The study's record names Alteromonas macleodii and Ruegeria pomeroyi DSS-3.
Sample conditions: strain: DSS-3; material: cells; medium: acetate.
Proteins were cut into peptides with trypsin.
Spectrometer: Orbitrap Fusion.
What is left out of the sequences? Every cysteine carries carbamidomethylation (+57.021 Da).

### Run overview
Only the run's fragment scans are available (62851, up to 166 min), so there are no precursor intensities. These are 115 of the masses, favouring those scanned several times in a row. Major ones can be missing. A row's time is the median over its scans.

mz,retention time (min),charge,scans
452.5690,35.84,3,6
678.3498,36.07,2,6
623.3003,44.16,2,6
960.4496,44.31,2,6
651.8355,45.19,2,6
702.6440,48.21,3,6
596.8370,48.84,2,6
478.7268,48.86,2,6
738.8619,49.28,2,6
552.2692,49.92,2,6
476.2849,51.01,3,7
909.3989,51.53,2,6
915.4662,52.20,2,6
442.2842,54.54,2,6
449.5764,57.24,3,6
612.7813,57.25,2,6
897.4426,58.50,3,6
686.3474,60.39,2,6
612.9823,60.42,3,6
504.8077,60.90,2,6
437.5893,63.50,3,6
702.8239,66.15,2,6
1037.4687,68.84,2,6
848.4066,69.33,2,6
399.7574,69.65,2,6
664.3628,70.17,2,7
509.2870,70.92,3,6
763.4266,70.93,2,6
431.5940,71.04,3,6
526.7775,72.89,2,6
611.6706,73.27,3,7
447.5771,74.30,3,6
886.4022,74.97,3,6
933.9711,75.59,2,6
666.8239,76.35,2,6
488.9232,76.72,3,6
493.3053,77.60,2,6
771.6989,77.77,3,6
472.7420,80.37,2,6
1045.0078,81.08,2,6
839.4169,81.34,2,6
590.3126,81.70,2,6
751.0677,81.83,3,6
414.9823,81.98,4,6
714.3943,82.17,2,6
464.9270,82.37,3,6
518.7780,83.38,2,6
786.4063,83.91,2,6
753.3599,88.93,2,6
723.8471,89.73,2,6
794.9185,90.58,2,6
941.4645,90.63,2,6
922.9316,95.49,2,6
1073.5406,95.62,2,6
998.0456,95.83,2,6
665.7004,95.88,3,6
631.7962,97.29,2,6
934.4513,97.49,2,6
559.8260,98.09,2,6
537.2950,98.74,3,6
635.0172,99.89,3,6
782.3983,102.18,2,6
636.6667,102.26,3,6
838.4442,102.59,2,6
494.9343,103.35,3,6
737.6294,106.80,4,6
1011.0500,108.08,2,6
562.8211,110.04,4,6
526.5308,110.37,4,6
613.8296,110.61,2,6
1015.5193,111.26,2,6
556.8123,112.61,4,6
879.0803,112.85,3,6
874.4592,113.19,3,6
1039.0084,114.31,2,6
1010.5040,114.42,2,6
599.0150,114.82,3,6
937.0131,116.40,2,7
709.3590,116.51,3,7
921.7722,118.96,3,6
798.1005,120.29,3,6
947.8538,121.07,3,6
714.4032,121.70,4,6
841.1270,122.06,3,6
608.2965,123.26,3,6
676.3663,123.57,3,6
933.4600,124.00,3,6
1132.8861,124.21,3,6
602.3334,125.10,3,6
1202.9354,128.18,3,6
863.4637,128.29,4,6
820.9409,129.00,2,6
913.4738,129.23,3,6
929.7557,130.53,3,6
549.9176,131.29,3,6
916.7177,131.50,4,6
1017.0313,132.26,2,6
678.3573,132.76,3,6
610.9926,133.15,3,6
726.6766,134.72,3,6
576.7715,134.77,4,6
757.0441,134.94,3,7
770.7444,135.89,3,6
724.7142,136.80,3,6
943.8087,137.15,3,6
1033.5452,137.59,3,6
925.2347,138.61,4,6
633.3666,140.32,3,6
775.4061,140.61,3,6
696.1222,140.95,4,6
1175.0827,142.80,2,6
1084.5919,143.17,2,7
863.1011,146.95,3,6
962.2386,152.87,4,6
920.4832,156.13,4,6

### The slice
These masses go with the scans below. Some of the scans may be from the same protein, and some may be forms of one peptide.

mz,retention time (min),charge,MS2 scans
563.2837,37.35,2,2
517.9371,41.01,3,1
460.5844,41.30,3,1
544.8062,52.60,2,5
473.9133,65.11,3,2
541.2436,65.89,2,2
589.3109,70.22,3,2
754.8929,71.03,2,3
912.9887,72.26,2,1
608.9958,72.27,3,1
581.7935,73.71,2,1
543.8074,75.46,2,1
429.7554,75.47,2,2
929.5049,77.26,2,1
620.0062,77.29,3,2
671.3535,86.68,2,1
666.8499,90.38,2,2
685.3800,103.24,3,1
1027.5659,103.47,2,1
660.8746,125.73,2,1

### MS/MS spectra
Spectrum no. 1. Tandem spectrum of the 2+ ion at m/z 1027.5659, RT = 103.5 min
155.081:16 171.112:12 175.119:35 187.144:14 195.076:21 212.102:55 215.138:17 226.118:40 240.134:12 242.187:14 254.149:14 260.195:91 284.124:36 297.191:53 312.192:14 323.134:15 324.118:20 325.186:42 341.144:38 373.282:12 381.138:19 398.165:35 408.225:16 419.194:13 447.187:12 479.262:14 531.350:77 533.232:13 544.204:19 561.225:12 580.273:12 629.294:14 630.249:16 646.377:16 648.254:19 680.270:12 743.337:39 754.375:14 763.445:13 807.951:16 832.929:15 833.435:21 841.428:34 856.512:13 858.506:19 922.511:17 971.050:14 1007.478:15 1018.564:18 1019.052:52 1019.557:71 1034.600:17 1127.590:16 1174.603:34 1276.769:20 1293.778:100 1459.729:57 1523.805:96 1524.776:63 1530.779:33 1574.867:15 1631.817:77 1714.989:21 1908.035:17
Assignments: TI-CO internal = 187.14 | b2-NH3+ = 195.08 | b2+ = 212.10 | TI internal = 215.14 | y2-H2O+ = 242.19 | y2+ = 260.20 | PEG internal = 284.12 | b3-H2O+ = 323.13 | b3-NH3+ = 324.12 | b3+ = 341.14 | y3+ = 373.28 | b4-NH3+ = 381.14 | b4+ = 398.17 | PEGY internal = 447.19 | y5+ = 531.35 | a5+ = 533.23 | b5-NH3+ = 544.20 | b5+ = 561.23 | b6-H2O+ = 630.25 | y6+ = 646.38 | b6+ = 648.25 | b7-H2O+ = 743.34 | b16-NH3++ = 832.93 | b16-NH3++ isotope = 833.44 | b16++ = 841.43 | y8+ = 856.51 | prec-H2O++ = 1018.56 | prec-NH3++ = 1019.05 | prec-NH3++ isotope = 1019.56 | b10+ = 1127.59 | y12-NH3+ = 1276.77 | y12+ = 1293.78 | b14+ = 1523.81 | b18+ = 1908.04
Peptide candidates:
  NPEGYSIPLRAPIDGTILK: high
Protein: Efflux transporter, RND family, MFP subunit (SPO1497, Q5LTB7)

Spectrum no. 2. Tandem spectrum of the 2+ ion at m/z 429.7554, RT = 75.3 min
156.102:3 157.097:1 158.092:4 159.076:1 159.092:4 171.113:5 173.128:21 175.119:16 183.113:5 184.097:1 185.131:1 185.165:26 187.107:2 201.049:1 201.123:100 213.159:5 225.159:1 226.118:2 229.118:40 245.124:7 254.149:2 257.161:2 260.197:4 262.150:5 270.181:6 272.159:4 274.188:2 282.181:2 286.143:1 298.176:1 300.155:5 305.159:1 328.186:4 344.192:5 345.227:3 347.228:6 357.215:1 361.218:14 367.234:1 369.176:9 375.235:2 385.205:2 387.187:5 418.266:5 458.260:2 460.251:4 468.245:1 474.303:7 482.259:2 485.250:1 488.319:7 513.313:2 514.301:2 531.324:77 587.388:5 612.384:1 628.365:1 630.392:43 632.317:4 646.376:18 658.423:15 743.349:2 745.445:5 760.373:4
Assignments: VG internal = 157.10 | y1-NH3+ = 158.09 | GI internal = 171.11 | y1+ = 175.12 | VS internal = 187.11 | a2+ = 201.12 | b2+ = 229.12 | y2-NH3+ = 245.12 | y5-H2O++ = 257.16 | y2+ = 262.15 | LVG internal = 270.18 | b3+ = 328.19 | y3-NH3+ = 344.19 | a4+ = 357.22 | y3+ = 361.22 | b4+ = 385.21 | y4+ = 474.30 | y5-H2O+ = 513.31 | y5-NH3+ = 514.30 | y5+ = 531.32 | y6-H2O+ = 612.38 | y6+ = 630.39
Peptide candidates:
  DLVGIVSR: high
Protein: Efflux transporter, RND family, MFP subunit (SPO1497, Q5LTB7)
Probable co-eluting peptide: LVDIASIK, charge 2, m/z 429.77; its peaks: b2+ = 213.16 | y2+ = 260.20 | y3+ = 347.23 | y4+ = 418.27 | y6+ = 646.38 | y7+ = 745.45

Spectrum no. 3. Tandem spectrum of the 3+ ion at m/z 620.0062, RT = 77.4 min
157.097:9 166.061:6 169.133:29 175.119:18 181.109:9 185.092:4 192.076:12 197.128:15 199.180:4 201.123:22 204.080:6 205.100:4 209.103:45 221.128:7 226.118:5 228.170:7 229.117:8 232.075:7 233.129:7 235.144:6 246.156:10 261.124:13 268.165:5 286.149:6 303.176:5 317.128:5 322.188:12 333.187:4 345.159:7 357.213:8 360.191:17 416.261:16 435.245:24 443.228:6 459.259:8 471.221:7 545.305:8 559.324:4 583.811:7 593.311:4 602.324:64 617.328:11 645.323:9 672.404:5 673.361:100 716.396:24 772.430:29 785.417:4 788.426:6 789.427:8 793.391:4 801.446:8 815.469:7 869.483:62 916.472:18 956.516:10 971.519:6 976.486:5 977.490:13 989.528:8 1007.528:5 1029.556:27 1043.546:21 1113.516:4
Assignments: SP-CO internal = 157.10 | PV-CO internal = 169.13 | y1+ = 175.12 | SP internal = 185.09 | PV internal = 197.13 | b2+ = 228.17 | PY-CO internal = 233.13 | PY internal = 261.12 | PVA internal = 268.17 | y2-NH3+ = 286.15 | y2+ = 303.18 | b3+ = 357.21 | PYV internal = 360.19 | y3+ = 416.26 | y8++ = 435.25 | PYVV internal = 459.26 | y4+ = 545.31 | y5+ = 602.32 | b5+ = 617.33 | y6+ = 673.36 | b6+ = 716.40 | y7+ = 772.43 | b7+ = 815.47 | y8+ = 869.48 | y9+ = 956.52 | b9-H2O+ = 971.52 | b9+ = 989.53 | y10+ = 1043.55
Peptide candidates:
  VKEPYVVSSPVAGELQR: high
Protein: Efflux transporter, RND family, MFP subunit (SPO1497, Q5LTB7)

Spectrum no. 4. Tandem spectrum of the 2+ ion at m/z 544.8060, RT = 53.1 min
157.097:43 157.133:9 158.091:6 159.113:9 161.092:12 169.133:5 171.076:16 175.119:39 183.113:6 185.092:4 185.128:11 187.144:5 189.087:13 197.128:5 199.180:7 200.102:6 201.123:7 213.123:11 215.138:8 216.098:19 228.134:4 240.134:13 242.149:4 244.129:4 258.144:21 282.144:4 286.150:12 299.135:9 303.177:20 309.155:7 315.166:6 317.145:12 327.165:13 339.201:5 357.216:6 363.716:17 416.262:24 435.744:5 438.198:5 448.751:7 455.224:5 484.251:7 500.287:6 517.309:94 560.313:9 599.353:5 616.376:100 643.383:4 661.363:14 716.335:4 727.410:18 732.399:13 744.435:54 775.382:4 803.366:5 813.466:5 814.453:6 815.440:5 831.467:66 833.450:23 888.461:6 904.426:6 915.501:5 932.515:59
Assignments: b2+ = 157.10 | y1-NH3+ = 158.09 | TS-CO internal = 161.09 | TS-H2O internal = 171.08 | y1+ = 175.12 | VT-H2O internal = 183.11 | TL-CO internal = 187.14 | TS internal = 189.09 | TL-H2O internal = 197.13 | VT internal = 201.12 | TL internal = 215.14 | SQ internal = 216.10 | QV internal = 228.13 | b3-H2O+ = 240.13 | LQ internal = 242.15 | b3+ = 258.14 | y2-NH3+ = 286.15 | TSQ-H2O internal = 299.14 | y2+ = 303.18 | SQV internal = 315.17 | TSQ internal = 317.15 | b4-H2O+ = 327.17 | y6-H2O++ = 363.72 | y3+ = 416.26 | b5-H2O+ = 455.22 | y4-NH3+ = 500.29 | y4+ = 517.31 | y5-NH3+ = 599.35 | y5+ = 616.38 | y6-NH3+ = 727.41 | y6+ = 744.44 | y7+ = 831.47 | y8+ = 932.52
Peptide candidates:
  GVTSQVTLQR: high
Protein: Efflux transporter, RND family, MFP subunit (SPO1497, Q5LTB7)
Probable co-eluting peptide: AAITATGAGSIR, charge 2, m/z 544.81; its peaks: b4+ = 357.22 | y6+ = 560.31 | y7+ = 661.36 | y8+ = 732.40 | y9+ = 833.45

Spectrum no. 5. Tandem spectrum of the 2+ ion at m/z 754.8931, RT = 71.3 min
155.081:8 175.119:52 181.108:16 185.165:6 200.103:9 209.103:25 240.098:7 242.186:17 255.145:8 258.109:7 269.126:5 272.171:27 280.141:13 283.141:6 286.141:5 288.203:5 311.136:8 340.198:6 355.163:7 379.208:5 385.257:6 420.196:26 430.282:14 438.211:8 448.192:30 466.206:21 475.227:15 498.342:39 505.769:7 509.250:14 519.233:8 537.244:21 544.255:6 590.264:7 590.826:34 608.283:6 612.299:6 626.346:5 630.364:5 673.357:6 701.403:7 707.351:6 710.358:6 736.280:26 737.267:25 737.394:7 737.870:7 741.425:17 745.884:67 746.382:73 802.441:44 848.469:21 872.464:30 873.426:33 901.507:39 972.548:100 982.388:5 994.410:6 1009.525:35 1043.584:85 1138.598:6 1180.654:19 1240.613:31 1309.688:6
Assignments: y1+ = 175.12 | AH-CO internal = 181.11 | QA internal = 200.10 | AH internal = 209.10 | b2-H2O+ = 240.10 | b2+ = 258.11 | AHA internal = 280.14 | y2+ = 288.20 | b3-H2O+ = 311.14 | HAAV internal = 379.21 | y4+ = 430.28 | a4+ = 438.21 | b4-H2O+ = 448.19 | b4+ = 466.21 | a5+ = 509.25 | b5-H2O+ = 519.23 | b5+ = 537.24 | b6-H2O+ = 590.26 | y12++ = 590.83 | b6+ = 608.28 | y13++ = 626.35 | y6+ = 630.36 | y7+ = 701.40 | b7+ = 707.35 | prec-H2O++ = 745.88 | prec-NH3++ = 746.38 | y8+ = 802.44 | y9+ = 901.51 | y10+ = 972.55 | y11+ = 1043.58 | y12+ = 1180.65
Peptide candidates:
  EQAHAAVTAAEAALR: high
Protein: Efflux transporter, RND family, MFP subunit (SPO1497, Q5LTB7)

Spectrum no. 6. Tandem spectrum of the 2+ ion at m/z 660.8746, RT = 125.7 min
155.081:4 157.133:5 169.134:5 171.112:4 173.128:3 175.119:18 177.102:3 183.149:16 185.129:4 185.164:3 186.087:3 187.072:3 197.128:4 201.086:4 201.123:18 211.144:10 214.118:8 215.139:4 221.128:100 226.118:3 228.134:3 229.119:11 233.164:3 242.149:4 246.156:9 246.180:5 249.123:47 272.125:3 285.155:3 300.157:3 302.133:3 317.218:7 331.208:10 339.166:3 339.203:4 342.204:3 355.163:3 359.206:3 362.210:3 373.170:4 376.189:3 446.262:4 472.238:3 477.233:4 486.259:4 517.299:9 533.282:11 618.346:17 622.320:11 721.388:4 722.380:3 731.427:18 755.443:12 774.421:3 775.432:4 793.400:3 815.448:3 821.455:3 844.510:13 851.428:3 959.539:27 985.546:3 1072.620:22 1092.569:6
Assignments: AV internal = 171.11 | LT-H2O internal = 197.13 | AE internal = 201.09 | LD-CO internal = 201.12 | LT internal = 215.14 | a2+ = 221.13 | LD internal = 229.12 | y2+ = 246.18 | b2+ = 249.12 | AEA internal = 272.13 | EAV internal = 300.16 | TAE internal = 302.13 | y3+ = 317.22 | LDI internal = 342.20 | b3+ = 362.21 | TAEA internal = 373.17 | FLD internal = 376.19 | y4+ = 446.26 | b4+ = 477.23 | y5+ = 517.30 | y6+ = 618.35 | y7+ = 731.43 | y8+ = 844.51 | y9+ = 959.54 | y10+ = 1072.62
Peptide candidates:
  TFLDILTAEAVK: high
Protein: Transcriptional regulator, LysR family (SPOA0230, Q5LKZ9)

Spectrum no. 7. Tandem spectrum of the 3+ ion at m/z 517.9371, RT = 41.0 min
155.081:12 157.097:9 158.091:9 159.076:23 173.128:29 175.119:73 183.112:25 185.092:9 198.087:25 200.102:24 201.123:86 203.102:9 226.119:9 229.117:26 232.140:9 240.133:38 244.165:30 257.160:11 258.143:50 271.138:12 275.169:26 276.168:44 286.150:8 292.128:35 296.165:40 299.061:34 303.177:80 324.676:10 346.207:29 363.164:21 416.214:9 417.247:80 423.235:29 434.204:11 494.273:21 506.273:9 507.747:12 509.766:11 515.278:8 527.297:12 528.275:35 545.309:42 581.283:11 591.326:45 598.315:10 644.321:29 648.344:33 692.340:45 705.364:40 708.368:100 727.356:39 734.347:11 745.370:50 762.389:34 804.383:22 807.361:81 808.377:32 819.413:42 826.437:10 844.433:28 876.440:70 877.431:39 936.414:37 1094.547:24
Assignments: a2+ = 173.13 | b2-H2O+ = 183.11 | b2+ = 201.12 | y2-H2O+ = 257.16 | b5++ = 258.14 | QAA internal = 271.14 | y2+ = 275.17 | y3+ = 346.21 | YQA internal = 363.16 | TEKG internal = 416.21 | y4+ = 417.25 | YQAA internal = 434.20 | b5+ = 515.28 | y5-NH3+ = 528.28 | y5+ = 545.31 | b6+ = 644.32 | y6+ = 708.37 | b7-H2O+ = 727.36 | b7+ = 745.37 | b8-H2O+ = 826.44 | b8+ = 844.43 | y10+ = 1094.55
Peptide candidates:
  VTEKGETVYQAAQK: high
Protein: Transcriptional regulator, LysR family (SPOA0230, Q5LKZ9)
Probable co-eluting peptide: GTGGGGGPAFTR, charge 2, m/z 517.75; its peaks: b2+ = 159.08 | y1+ = 175.12 | y2+ = 276.17 | y3+ = 423.24 | y4+ = 494.27 | y5+ = 591.33 | y6+ = 648.34 | y7+ = 705.36 | y8+ = 762.39 | y9+ = 819.41

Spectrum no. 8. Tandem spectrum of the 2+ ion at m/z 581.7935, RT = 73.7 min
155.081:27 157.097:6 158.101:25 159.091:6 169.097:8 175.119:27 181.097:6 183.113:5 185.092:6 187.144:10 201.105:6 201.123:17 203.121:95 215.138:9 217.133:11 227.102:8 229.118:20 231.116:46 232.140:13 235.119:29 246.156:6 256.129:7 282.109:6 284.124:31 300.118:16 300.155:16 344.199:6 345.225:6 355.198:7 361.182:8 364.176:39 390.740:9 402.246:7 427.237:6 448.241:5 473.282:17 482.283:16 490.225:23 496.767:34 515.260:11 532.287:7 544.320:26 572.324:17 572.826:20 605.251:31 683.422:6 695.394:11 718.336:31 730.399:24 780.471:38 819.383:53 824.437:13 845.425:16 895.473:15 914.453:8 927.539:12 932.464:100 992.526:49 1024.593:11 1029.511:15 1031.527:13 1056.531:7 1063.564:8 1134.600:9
Assignments: y1+ = 175.12 | a2+ = 203.12 | b2+ = 231.12 | y2+ = 232.14 | b3+ = 344.20 | y3+ = 361.18 | b4-H2O+ = 427.24 | y4+ = 490.23 | y5+ = 605.25 | y6+ = 718.34 | y7+ = 819.38 | y8-H2O+ = 914.45 | y8+ = 932.46 | y9+ = 1031.53
Peptide candidates:
  MVLTIDEEGR: high
Protein: Efflux transporter, RND family, MFP subunit (SPO1497, Q5LTB7)
Probable co-eluting peptide: GPEVDIAAPAENVHVAR, charge 3, m/z 582.30; its peaks: b2+ = 155.08 | y2+ = 246.16 | b3+ = 284.12 | y3+ = 345.23 | y4+ = 482.28 | y6+ = 695.39 | y7+ = 824.44 | y8+ = 895.47 | y9+ = 992.53 | y10+ = 1063.56 | y11+ = 1134.60

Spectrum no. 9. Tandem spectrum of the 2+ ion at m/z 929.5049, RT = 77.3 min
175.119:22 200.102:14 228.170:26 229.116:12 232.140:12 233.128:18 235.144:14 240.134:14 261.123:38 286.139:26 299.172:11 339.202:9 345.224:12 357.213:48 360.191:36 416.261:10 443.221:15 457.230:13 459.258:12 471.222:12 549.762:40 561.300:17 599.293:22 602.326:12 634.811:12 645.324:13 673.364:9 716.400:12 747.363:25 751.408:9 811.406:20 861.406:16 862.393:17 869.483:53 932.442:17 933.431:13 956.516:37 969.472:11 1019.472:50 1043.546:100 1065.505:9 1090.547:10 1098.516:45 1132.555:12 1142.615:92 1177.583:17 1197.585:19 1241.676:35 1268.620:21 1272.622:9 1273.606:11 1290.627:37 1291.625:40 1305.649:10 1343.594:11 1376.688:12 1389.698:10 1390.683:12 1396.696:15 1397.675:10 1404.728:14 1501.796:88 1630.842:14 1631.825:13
Same neutral mass as scan 3, in a different charge state and at about the same time. Shared peaks include scan 3's b6+, y1+, y3+, y5+, y6+, y8+, y9+ and y10+.
Assignments: y1+ = 175.12 | b2+ = 228.17 | PY-CO internal = 233.13 | PY internal = 261.12 | b3-H2O+ = 339.20 | b3+ = 357.21 | PYV internal = 360.19 | y3+ = 416.26 | PYVV internal = 459.26 | y5+ = 602.33 | y6+ = 673.36 | b6+ = 716.40 | y14++ = 751.41 | y8+ = 869.48 | y9+ = 956.52 | y10+ = 1043.55 | y11+ = 1142.62 | y12+ = 1241.68 | y14+ = 1501.80 | y15+ = 1630.84
Peptide candidates:
  VKEPYVVSSPVAGELQR: high
Protein: Efflux transporter, RND family, MFP subunit (SPO1497, Q5LTB7)

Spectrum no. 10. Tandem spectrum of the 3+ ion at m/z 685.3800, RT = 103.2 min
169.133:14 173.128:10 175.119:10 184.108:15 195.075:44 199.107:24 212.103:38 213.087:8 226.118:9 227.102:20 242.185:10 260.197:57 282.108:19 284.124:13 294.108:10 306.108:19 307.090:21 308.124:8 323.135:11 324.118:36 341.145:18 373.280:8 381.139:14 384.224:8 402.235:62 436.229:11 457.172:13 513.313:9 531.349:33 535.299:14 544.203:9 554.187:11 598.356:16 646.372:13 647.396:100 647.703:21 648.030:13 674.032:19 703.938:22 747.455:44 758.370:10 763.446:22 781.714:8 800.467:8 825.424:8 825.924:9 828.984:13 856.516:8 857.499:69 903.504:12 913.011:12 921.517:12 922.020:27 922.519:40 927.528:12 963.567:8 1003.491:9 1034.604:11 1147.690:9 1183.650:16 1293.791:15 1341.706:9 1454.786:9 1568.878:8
The same neutral mass as scan 1, at another charge and at about the same time. Shared peaks include scan 1's b2+, b3+, y2+, y3+, y5+, y6+, y8+ and y12+.
Assignments: a2+ = 184.11 | b2-NH3+ = 195.08 | PE-CO internal = 199.11 | b2+ = 212.10 | PE internal = 227.10 | y2-H2O+ = 242.19 | y2+ = 260.20 | PEG internal = 284.12 | GYS internal = 308.12 | b3-H2O+ = 323.14 | b3-NH3+ = 324.12 | b3+ = 341.15 | y3+ = 373.28 | b4-NH3+ = 381.14 | y5+ = 531.35 | b5-NH3+ = 544.20 | y6+ = 646.37 | y12++ = 647.40 | y13++ = 703.94 | y14++ = 747.46 | y15++ = 828.98 | y8+ = 856.52 | y16++ = 857.50 | y17-H2O++ = 913.01 | y17++ = 922.02 | y17++ isotope = 922.52 | y12+ = 1293.79
Peptide candidates:
  NPEGYSIPLRAPIDGTILK: high
Protein: Efflux transporter, RND family, MFP subunit (SPO1497, Q5LTB7)

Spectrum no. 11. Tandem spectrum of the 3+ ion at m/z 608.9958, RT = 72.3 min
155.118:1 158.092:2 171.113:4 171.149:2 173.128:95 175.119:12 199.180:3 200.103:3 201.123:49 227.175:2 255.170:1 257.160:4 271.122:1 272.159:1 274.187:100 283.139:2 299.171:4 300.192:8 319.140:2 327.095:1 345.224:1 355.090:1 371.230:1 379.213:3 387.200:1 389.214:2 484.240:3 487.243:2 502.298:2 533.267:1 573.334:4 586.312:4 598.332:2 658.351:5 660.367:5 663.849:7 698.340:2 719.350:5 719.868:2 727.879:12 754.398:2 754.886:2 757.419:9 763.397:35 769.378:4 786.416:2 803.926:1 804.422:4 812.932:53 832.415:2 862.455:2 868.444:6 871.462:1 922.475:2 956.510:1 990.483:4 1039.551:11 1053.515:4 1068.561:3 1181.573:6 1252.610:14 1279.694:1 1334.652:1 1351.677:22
Assignments: y1-NH3+ = 158.09 | VA internal = 171.11 | a2+ = 173.13 | y1+ = 175.12 | AQ internal = 200.10 | b2+ = 201.12 | y2-NH3+ = 257.16 | SAL internal = 272.16 | y2+ = 274.19 | PAN internal = 283.14 | VAQ internal = 299.17 | b3+ = 300.19 | b4+ = 371.23 | y7++ = 379.21 | y3+ = 389.21 | PSALD internal = 484.24 | AQMR internal = 487.24 | y4+ = 502.30 | y5+ = 573.33 | y11++ = 598.33 | y6+ = 660.37 | y12++ = 663.85 | y13++ = 727.88 | y14-H2O++ = 754.40 | y14-NH3++ = 754.89 | y7+ = 757.42 | y14++ = 763.40 | y15-H2O++ = 803.93 | y15-NH3++ = 804.42 | y15++ = 812.93 | y8+ = 871.46 | y10+ = 1039.55 | b10+ = 1068.56
Peptide candidates:
  TVVAQMRPANPSALDVR: high
Protein: Efflux transporter, RND family, MFP subunit (SPO1497, Q5LTB7)
Probable co-eluting peptide: FNGLQPTDGLR, charge 2, m/z 609.32; its peaks: b3+ = 319.14 | y3+ = 345.22 | y6+ = 658.35 | y9+ = 956.51

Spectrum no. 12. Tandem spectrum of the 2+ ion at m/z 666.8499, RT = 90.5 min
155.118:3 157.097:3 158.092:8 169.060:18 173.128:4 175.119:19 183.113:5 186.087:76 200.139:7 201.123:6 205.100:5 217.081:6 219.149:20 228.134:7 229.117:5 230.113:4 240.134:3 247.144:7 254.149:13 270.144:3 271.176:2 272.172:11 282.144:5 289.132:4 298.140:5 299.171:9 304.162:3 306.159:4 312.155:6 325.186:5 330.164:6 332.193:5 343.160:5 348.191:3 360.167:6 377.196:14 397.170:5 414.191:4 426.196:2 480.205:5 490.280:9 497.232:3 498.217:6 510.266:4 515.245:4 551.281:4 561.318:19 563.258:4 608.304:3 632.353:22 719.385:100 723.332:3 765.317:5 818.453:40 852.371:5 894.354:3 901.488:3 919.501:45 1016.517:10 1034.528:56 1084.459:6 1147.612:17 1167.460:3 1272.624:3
Assignments: a2+ = 158.09 | b2-NH3+ = 169.06 | TV-CO internal = 173.13 | y1+ = 175.12 | TV-H2O internal = 183.11 | b2+ = 186.09 | NL-CO internal = 200.14 | TV internal = 201.12 | DT internal = 217.08 | NL internal = 228.13 | LD internal = 229.12 | SAA internal = 230.11 | a3+ = 271.18 | b3-NH3+ = 282.14 | y2-NH3+ = 289.13 | b3+ = 299.17 | y2+ = 306.16 | LDT-H2O internal = 312.16 | LDT internal = 330.16 | NLD internal = 343.16 | y3-NH3+ = 360.17 | y3+ = 377.20 | b4-NH3+ = 397.17 | y4+ = 490.28 | b5-H2O+ = 497.23 | b5-NH3+ = 498.22 | b5+ = 515.25 | y5+ = 561.32 | y6+ = 632.35 | y7+ = 719.39 | y8+ = 818.45 | y9-H2O+ = 901.49 | y9+ = 919.50 | y10-H2O+ = 1016.52 | y10+ = 1034.53 | y11+ = 1147.61
Peptide candidates:
  ANLDTVSAAIAMR: high
Protein: Efflux transporter, RND family, MFP subunit (SPO1497, Q5LTB7)
Probable co-eluting peptide: FVTMEDFENAK, charge 2, m/z 665.80; its peaks: b2+ = 247.14 | y3+ = 332.19 | b3+ = 348.19 | y5+ = 608.30 | y6+ = 723.33 | y7+ = 852.37 | y9+ = 1084.46

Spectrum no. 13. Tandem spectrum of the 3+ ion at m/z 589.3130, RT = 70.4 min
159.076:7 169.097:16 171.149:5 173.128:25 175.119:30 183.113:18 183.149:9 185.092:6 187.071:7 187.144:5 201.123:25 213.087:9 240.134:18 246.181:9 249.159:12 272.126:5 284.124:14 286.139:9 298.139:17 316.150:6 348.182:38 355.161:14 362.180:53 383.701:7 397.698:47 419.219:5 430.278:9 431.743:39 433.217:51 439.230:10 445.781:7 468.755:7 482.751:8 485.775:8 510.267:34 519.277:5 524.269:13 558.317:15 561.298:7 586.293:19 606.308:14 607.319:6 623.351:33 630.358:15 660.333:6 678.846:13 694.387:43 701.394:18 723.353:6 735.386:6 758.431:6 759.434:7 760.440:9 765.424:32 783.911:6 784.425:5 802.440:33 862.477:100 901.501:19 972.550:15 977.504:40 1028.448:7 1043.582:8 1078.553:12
Relative to scan 5, this peptide measures about 257.15 Da heavier. Shared peaks include scan 5's y1+, y4+, y6+, y7+, y8+, y9+, y10+ and y11+. Moved by the same mass: scan 5's b4+ to 723.35 (b6+ here).
Assignments: y1+ = 175.12 | AAE internal = 272.13 | b6++ = 362.18 | b7++ = 397.70 | y4+ = 430.28 | b8++ = 433.22 | b9++ = 482.75 | b10-H2O++ = 524.27 | b5+ = 586.29 | y6+ = 630.36 | y7+ = 701.39 | b6+ = 723.35 | y8-H2O+ = 784.43 | y8+ = 802.44 | y9+ = 901.50 | y10+ = 972.55 | y11+ = 1043.58
Peptide candidates:
  TREQAHAAVTAAEAALR: high
Protein: Efflux transporter, RND family, MFP subunit (SPO1497, Q5LTB7)

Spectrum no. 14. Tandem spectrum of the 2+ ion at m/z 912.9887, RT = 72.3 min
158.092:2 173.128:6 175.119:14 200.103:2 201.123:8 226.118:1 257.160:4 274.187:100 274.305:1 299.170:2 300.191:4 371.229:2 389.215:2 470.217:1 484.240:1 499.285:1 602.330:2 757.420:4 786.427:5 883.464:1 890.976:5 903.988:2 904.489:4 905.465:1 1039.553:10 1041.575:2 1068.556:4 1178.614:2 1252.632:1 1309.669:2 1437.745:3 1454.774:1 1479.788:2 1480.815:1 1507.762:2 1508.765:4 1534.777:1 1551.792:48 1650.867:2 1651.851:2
The same neutral mass as scan 11, in a different charge state and at about the same time. Shared peaks include that scan's b3+, b4+, b10+, y1+, y2+, y3+, y7+ and y10+.
Assignments: y1-NH3+ = 158.09 | a2+ = 173.13 | y1+ = 175.12 | AQ internal = 200.10 | b2+ = 201.12 | y2-NH3+ = 257.16 | y2+ = 274.19 | VAQ internal = 299.17 | b3+ = 300.19 | b4+ = 371.23 | y3+ = 389.22 | PSALD internal = 484.24 | b5+ = 499.29 | y7+ = 757.42 | b7+ = 786.43 | prec-H2O++ = 903.99 | prec-NH3++ = 904.49 | y10+ = 1039.55 | b10+ = 1068.56 | y11-NH3+ = 1178.61 | b12+ = 1252.63 | y12-NH3+ = 1309.67 | y13-NH3+ = 1437.75 | y14-H2O+ = 1507.76 | y14-NH3+ = 1508.77 | b15-NH3+ = 1534.78 | b15+ = 1551.79 | b16+ = 1650.87
Peptide candidates:
  TVVAQMRPANPSALDVR: high
Protein: Efflux transporter, RND family, MFP subunit (SPO1497, Q5LTB7)

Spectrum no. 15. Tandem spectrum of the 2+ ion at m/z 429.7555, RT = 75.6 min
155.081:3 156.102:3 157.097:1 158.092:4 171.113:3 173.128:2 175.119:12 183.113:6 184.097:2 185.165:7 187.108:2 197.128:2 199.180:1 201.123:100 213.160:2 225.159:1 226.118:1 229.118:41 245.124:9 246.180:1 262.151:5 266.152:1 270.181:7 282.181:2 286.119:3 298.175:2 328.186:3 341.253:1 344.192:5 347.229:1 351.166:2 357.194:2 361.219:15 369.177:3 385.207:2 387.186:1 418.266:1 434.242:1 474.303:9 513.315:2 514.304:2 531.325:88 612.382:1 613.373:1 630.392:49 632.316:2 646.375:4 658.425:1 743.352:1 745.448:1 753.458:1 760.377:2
Same precursor as scan 2 and at about the same time. The peaks in common include scan 2's b3+, b4+, y1+, y2+, y3+, y4+, y5+ and y6+.
Assignments: VG internal = 157.10 | y1-NH3+ = 158.09 | GI internal = 171.11 | y1+ = 175.12 | VS internal = 187.11 | a2+ = 201.12 | b2+ = 229.12 | y2-NH3+ = 245.12 | y2+ = 262.15 | LVG internal = 270.18 | b3+ = 328.19 | y3-NH3+ = 344.19 | y3+ = 361.22 | b4+ = 385.21 | y4+ = 474.30 | y5-H2O+ = 513.32 | y5+ = 531.33 | y6-H2O+ = 612.38 | y6+ = 630.39
Peptide candidates:
  DLVGIVSR: high
Protein: Efflux transporter, RND family, MFP subunit (SPO1497, Q5LTB7)
Probable co-eluting peptide: LVDIASIK, charge 2, m/z 429.77; its peaks: b2+ = 213.16 | y3+ = 347.23 | y4+ = 418.27 | y6+ = 646.38 | y7+ = 745.45

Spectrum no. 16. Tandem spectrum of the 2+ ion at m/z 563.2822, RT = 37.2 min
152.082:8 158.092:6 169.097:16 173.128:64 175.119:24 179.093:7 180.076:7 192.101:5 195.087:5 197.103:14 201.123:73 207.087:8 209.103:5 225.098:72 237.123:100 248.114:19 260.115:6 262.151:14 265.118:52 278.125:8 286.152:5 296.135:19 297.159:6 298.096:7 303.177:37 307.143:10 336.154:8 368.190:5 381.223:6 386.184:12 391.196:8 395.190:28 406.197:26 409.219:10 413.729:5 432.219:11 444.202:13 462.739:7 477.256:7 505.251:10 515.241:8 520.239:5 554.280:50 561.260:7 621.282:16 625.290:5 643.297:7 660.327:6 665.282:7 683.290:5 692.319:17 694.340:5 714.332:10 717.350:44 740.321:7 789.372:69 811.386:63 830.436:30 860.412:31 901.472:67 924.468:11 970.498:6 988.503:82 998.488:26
Assignments: y1-NH3+ = 158.09 | y1+ = 175.12 | a2+ = 197.10 | b2-H2O+ = 207.09 | b2+ = 225.10 | b3-H2O+ = 278.13 | y2-NH3+ = 286.15 | b3+ = 296.14 | y2+ = 303.18 | a4+ = 381.22 | b4+ = 409.22 | y3+ = 432.22 | prec-H2O++ = 554.28 | y4+ = 561.26 | y5+ = 660.33 | y6+ = 717.35 | y7+ = 830.44 | y8+ = 901.47 | y9-H2O+ = 970.50 | y9+ = 988.50
Peptide candidates:
  HSALGVEEQR: fairly high
Protein: Efflux transporter, RND family, MFP subunit (SPO1497, Q5LTB7)
Probable co-eluting peptide: TVIPAQAHCK, charge 2, m/z 562.80; its peaks: b2+ = 201.12 | y2+ = 307.14 | y3+ = 444.20 | y4+ = 515.24 | y5+ = 643.30 | y6+ = 714.33 | y7+ = 811.39 | y8+ = 924.47

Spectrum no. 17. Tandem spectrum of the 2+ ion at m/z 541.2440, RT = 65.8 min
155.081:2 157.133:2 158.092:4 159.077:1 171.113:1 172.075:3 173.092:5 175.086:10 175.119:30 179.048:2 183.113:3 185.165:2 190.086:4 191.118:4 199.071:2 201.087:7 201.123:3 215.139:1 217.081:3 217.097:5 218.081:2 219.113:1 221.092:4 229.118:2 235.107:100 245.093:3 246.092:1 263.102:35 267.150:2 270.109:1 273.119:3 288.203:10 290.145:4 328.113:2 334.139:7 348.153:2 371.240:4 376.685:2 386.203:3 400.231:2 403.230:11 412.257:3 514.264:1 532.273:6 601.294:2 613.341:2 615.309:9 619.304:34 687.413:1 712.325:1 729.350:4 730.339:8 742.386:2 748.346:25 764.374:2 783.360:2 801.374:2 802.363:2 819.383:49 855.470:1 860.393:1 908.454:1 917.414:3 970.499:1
Assignments: y1-NH3+ = 158.09 | AE-CO internal = 173.09 | y1+ = 175.12 | FA-CO internal = 191.12 | ES-H2O internal = 199.07 | AE internal = 201.09 | LD-CO internal = 201.12 | ES internal = 217.08 | FA internal = 219.11 | LD internal = 229.12 | a2+ = 235.11 | b2-H2O+ = 245.09 | b2+ = 263.10 | y2-NH3+ = 273.12 | y2+ = 290.15 | b3+ = 334.14 | FAE internal = 348.15 | y3-NH3+ = 386.20 | y3+ = 403.23 | y4-H2O+ = 514.26 | y4+ = 532.27 | y5-H2O+ = 601.29 | y5+ = 619.30 | y6-H2O+ = 730.34 | y6+ = 748.35 | y7-H2O+ = 801.37 | y7-NH3+ = 802.36 | y7+ = 819.38
Peptide candidates:
  DFAESELDR: high
Protein: Efflux transporter, RND family, MFP subunit (SPO1497, Q5LTB7)

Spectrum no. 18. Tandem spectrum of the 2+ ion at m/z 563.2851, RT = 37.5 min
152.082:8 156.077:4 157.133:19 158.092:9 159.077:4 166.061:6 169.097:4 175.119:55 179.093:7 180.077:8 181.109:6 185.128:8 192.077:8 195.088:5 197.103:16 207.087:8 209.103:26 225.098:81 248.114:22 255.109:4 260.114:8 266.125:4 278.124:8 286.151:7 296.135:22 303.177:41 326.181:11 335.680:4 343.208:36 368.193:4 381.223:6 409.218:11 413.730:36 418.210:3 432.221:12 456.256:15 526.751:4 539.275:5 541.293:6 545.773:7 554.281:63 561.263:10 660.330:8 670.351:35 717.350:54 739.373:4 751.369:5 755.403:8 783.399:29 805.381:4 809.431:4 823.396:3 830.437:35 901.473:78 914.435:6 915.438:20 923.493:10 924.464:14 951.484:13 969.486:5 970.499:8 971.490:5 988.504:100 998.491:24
The same precursor as scan 16 and at about the same time. Recurring here: scan 16's y2+, y3+, y4+, y5+, y6+, y7+, y8+ and y9+.
Assignments: y1-NH3+ = 158.09 | SA internal = 159.08 | y1+ = 175.12 | a2+ = 197.10 | b2-H2O+ = 207.09 | b2+ = 225.10 | b3-H2O+ = 278.12 | y2-NH3+ = 286.15 | b3+ = 296.14 | y2+ = 303.18 | a4+ = 381.22 | b4+ = 409.22 | y3+ = 432.22 | prec-H2O++ = 554.28 | y4+ = 561.26 | y5+ = 660.33 | y6+ = 717.35 | b8-H2O+ = 805.38 | b8+ = 823.40 | y7+ = 830.44 | y8+ = 901.47 | y9-H2O+ = 970.50 | y9+ = 988.50
Peptide candidates:
  HSALGVEEQR: high
Protein: Efflux transporter, RND family, MFP subunit (SPO1497, Q5LTB7)
Probable co-eluting peptide: ALDRPTEPAR, charge 2, m/z 563.30; its peaks: b2+ = 185.13 | y3+ = 343.21 | b4+ = 456.26 | y6+ = 670.35 | b7+ = 783.40 | b9+ = 951.48

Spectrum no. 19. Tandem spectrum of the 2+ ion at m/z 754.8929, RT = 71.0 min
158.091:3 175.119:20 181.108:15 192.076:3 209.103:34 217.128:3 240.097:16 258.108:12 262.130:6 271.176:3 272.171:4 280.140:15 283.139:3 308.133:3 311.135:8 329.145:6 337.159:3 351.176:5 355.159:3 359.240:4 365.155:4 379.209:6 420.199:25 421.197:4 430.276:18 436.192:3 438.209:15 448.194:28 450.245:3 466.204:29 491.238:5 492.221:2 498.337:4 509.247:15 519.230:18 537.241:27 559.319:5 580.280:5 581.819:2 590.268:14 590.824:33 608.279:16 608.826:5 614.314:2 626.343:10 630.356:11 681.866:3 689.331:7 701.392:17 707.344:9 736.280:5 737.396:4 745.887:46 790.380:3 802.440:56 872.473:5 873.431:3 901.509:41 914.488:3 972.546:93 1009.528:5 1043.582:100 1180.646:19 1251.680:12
Same precursor as scan 5 and at about the same time. Recurring here: that scan's y7+, y8+, y9+, y10+, y11+, y12+, y12++ and y13++.
Assignments: y1-NH3+ = 158.09 | y1+ = 175.12 | AH-CO internal = 181.11 | AH internal = 209.10 | b2-H2O+ = 240.10 | b2+ = 258.11 | y2-NH3+ = 271.18 | AHA internal = 280.14 | b3-H2O+ = 311.14 | b3+ = 329.15 | QAH internal = 337.16 | AHAA internal = 351.18 | y3+ = 359.24 | HAAV internal = 379.21 | y4+ = 430.28 | a4+ = 438.21 | b4-H2O+ = 448.19 | b4+ = 466.20 | a5+ = 509.25 | b5-H2O+ = 519.23 | b5+ = 537.24 | y5+ = 559.32 | a6+ = 580.28 | y12-H2O++ = 581.82 | b6-H2O+ = 590.27 | y12++ = 590.82 | b6+ = 608.28 | y13++ = 626.34 | y6+ = 630.36 | b7-H2O+ = 689.33 | y7+ = 701.39 | b7+ = 707.34 | prec-H2O++ = 745.89 | b8-H2O+ = 790.38 | y8+ = 802.44 | y9+ = 901.51 | y10+ = 972.55 | y11+ = 1043.58 | y12+ = 1180.65 | y13+ = 1251.68
Peptide candidates:
  EQAHAAVTAAEAALR: high
Protein: Efflux transporter, RND family, MFP subunit (SPO1497, Q5LTB7)

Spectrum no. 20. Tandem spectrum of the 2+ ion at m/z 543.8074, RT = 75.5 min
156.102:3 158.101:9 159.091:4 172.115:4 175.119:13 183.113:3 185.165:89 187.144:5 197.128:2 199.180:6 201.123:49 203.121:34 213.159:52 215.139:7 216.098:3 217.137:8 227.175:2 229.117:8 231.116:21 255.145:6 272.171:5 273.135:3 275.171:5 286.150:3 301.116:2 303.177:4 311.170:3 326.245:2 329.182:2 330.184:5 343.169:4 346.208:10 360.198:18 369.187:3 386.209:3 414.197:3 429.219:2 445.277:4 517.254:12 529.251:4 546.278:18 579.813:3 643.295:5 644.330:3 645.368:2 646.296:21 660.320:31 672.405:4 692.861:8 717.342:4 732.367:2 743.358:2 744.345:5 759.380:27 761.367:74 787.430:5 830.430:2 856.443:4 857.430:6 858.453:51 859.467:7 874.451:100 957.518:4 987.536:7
Assignments: immonium W = 159.09 | y1+ = 175.12 | a2+ = 185.17 | IT-CO internal = 187.14 | IT-H2O internal = 197.13 | II-CO internal = 199.18 | b2+ = 213.16 | IT internal = 215.14 | TN internal = 216.10 | II internal = 227.18 | y3-NH3+ = 286.15 | y3+ = 303.18 | ITN-H2O internal = 311.17 | b3+ = 326.25 | ITN internal = 329.18 | y4-NH3+ = 343.17 | y4+ = 360.20 | y8-NH3++ = 429.22 | y5-NH3+ = 529.25 | y5+ = 546.28 | y6-NH3+ = 643.30 | y6+ = 660.32 | y7-H2O+ = 743.36 | y7-NH3+ = 744.35 | y7+ = 761.37 | y8-H2O+ = 856.44 | y8-NH3+ = 857.43 | y8+ = 874.45 | y9+ = 987.54
Peptide candidates:
  VIITNWGGAR: high
Protein: Efflux transporter, RND family, MFP subunit (SPO1497, Q5LTB7)
Probable co-eluting peptide: MVVIEMNPR, charge 2, m/z 544.78; its peaks: b2+ = 231.12 | y2+ = 272.17 | b3+ = 330.18 | y4+ = 517.25 | y5+ = 646.30 | y6+ = 759.38 | y7+ = 858.45 | y8+ = 957.52

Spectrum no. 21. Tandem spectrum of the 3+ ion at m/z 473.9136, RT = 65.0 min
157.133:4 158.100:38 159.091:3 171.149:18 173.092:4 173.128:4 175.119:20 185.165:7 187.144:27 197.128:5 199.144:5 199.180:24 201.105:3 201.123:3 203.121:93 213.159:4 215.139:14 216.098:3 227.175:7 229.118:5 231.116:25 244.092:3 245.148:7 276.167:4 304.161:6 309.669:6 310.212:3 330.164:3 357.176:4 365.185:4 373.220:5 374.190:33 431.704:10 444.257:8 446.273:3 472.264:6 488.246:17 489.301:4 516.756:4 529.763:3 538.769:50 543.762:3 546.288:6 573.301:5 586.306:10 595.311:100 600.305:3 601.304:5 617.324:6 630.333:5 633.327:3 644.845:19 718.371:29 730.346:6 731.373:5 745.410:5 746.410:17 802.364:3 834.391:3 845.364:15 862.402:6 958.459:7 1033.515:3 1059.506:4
Relative to scan 8, this peptide measures about 257.15 Da heavier. Shared peaks include scan 8's b2+ and y1+. Shifted by that mass: scan 8's y5+ to 862.40 (y7+ here).
Assignments: y1+ = 175.12 | VL-CO internal = 185.17 | LT-CO internal = 187.14 | LT-H2O internal = 197.13 | ID-CO internal = 201.12 | a2+ = 203.12 | VL internal = 213.16 | LT internal = 215.14 | ID internal = 229.12 | b2+ = 231.12 | y4++ = 245.15 | y2+ = 276.17 | y5++ = 309.67 | TID internal = 330.16 | y6-H2O++ = 365.19 | y6++ = 374.19 | y7++ = 431.70 | y4-NH3+ = 472.26 | y8++ = 488.25 | y9-H2O++ = 529.76 | y9++ = 538.77 | y10-H2O++ = 586.31 | y10++ = 595.31 | y5-NH3+ = 601.30 | y11++ = 644.85 | y6-NH3+ = 730.35 | y7+ = 862.40 | y8-NH3+ = 958.46 | y9-NH3+ = 1059.51
Peptide candidates:
  MVLTIDEEGRTR: high
Protein: Efflux transporter, RND family, MFP subunit (SPO1497, Q5LTB7)

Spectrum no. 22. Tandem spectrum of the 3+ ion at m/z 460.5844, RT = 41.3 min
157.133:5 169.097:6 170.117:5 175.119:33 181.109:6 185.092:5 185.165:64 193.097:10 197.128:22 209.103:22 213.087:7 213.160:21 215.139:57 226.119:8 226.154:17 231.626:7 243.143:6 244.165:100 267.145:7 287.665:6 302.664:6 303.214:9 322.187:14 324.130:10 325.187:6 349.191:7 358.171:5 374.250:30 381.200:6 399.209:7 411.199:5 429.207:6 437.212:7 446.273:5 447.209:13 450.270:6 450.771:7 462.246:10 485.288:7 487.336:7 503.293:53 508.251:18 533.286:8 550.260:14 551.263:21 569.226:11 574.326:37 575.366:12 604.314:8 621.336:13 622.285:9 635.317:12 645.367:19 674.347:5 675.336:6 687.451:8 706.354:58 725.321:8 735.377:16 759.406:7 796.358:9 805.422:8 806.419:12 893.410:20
Assignments: a2+ = 157.13 | y1+ = 175.12 | y4-H2O++ = 243.14 | y5++ = 287.67 | y2+ = 303.21 | b3+ = 322.19 | HAD internal = 324.13 | y3+ = 374.25 | y11+++ = 399.21 | HADL internal = 437.21 | y4+ = 503.29 | b5+ = 508.25 | y5+ = 574.33 | b6+ = 621.34 | y6+ = 645.37 | b7+ = 735.38 | y7+ = 759.41 | b8+ = 806.42
Peptide candidates:
  LAHADLNAAEAKR: high
Protein: Efflux transporter, RND family, MFP subunit (SPO1497, Q5LTB7)
Probable co-eluting peptide: LVAGTQAMK, charge 2, m/z 459.76; its peaks: b2+ = 213.16 | y3+ = 349.19 | y6+ = 635.32 | y7+ = 706.35 | y8+ = 805.42

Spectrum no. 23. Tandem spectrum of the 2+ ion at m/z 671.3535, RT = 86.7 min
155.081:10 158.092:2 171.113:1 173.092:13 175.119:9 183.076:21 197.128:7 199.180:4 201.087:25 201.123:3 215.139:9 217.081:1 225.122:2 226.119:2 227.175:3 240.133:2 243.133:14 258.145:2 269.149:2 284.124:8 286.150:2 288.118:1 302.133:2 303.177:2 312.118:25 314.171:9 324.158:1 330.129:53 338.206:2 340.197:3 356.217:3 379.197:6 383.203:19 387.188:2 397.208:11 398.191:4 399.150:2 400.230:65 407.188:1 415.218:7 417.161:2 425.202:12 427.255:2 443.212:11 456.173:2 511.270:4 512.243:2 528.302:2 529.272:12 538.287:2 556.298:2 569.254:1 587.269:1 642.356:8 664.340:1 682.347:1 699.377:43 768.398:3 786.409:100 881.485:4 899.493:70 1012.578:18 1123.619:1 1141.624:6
Assignments: PG internal = 155.08 | y1-NH3+ = 158.09 | GL internal = 171.11 | a2+ = 173.09 | y1+ = 175.12 | b2-H2O+ = 183.08 | IL-CO internal = 199.18 | b2+ = 201.09 | LS internal = 201.12 | EI-CO internal = 215.14 | EI-H2O internal = 225.12 | PGA internal = 226.12 | IL internal = 227.18 | LSG-H2O internal = 240.13 | EI internal = 243.13 | LSG internal = 258.15 | EPG internal = 284.12 | y3-NH3+ = 286.15 | a3+ = 302.13 | y3+ = 303.18 | b3-H2O+ = 312.12 | AEI internal = 314.17 | b3+ = 330.13 | EIL-H2O internal = 338.21 | EIL internal = 356.22 | y4-NH3+ = 383.20 | SGLE internal = 387.19 | GLEP internal = 397.21 | y4+ = 400.23 | a4+ = 415.22 | b4-H2O+ = 425.20 | AEIL internal = 427.26 | b4+ = 443.21 | y5-NH3+ = 512.24 | a5+ = 528.30 | y5+ = 529.27 | b5-H2O+ = 538.29 | b5+ = 556.30 | y6+ = 642.36 | y7+ = 699.38 | y8-H2O+ = 768.40 | y8+ = 786.41 | y9-H2O+ = 881.49 | y9+ = 899.49 | y10+ = 1012.58 | y11-H2O+ = 1123.62 | y11+ = 1141.62
Peptide candidates:
  EAEILSGLEPGAR: high
Protein: Efflux transporter, RND family, MFP subunit (SPO1497, Q5LTB7)

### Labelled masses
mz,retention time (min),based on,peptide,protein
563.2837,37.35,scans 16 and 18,HSALGVEEQR,"Efflux transporter, RND family, MFP subunit (Q5LTB7)"
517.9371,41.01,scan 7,VTEKGETVYQAAQK,"Transcriptional regulator, LysR family (Q5LKZ9)"
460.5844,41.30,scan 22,LAHADLNAAEAKR,"Efflux transporter, RND family, MFP subunit (Q5LTB7)"
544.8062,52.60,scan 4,GVTSQVTLQR,"Efflux transporter, RND family, MFP subunit (Q5LTB7)"
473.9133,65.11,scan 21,MVLTIDEEGRTR,"Efflux transporter, RND family, MFP subunit (Q5LTB7)"
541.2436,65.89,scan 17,DFAESELDR,"Efflux transporter, RND family, MFP subunit (Q5LTB7)"
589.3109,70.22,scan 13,TREQAHAAVTAAEAALR,"Efflux transporter, RND family, MFP subunit (Q5LTB7)"
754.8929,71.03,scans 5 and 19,EQAHAAVTAAEAALR,"Efflux transporter, RND family, MFP subunit (Q5LTB7)"
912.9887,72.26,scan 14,TVVAQMRPANPSALDVR,"Efflux transporter, RND family, MFP subunit (Q5LTB7)"
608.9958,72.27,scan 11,TVVAQMRPANPSALDVR,"Efflux transporter, RND family, MFP subunit (Q5LTB7)"
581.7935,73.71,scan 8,MVLTIDEEGR,"Efflux transporter, RND family, MFP subunit (Q5LTB7)"
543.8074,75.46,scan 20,VIITNWGGAR,"Efflux transporter, RND family, MFP subunit (Q5LTB7)"
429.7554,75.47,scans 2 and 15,DLVGIVSR,"Efflux transporter, RND family, MFP subunit (Q5LTB7)"
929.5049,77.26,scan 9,VKEPYVVSSPVAGELQR,"Efflux transporter, RND family, MFP subunit (Q5LTB7)"
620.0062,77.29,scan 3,VKEPYVVSSPVAGELQR,"Efflux transporter, RND family, MFP subunit (Q5LTB7)"
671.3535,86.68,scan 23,EAEILSGLEPGAR,"Efflux transporter, RND family, MFP subunit (Q5LTB7)"
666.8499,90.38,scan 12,ANLDTVSAAIAMR,"Efflux transporter, RND family, MFP subunit (Q5LTB7)"
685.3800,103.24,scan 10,NPEGYSIPLRAPIDGTILK,"Efflux transporter, RND family, MFP subunit (Q5LTB7)"
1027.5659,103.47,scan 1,NPEGYSIPLRAPIDGTILK,"Efflux transporter, RND family, MFP subunit (Q5LTB7)"
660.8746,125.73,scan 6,TFLDILTAEAVK,"Transcriptional regulator, LysR family (Q5LKZ9)"

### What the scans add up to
- Scans 1, 2, 3, 4, 5, 8, 9, 10, 11, 12, 13, 14, 15, 16, 17, 18, 19, 20, 21, 22 and 23: 15 peptides of Efflux transporter, RND family, MFP subunit (SPO1497, Q5LTB7). These scans cover residues 48-76, 90-145, 153-162, 172-184, 211-229, 274-291, 300-309 and 383-395 of its 416 residues.
- Scans 6 and 7: 2 peptides of Transcriptional regulator, LysR family (SPOA0230, Q5LKZ9). These scans cover residues 65-78 and 291-302 of its 305 residues.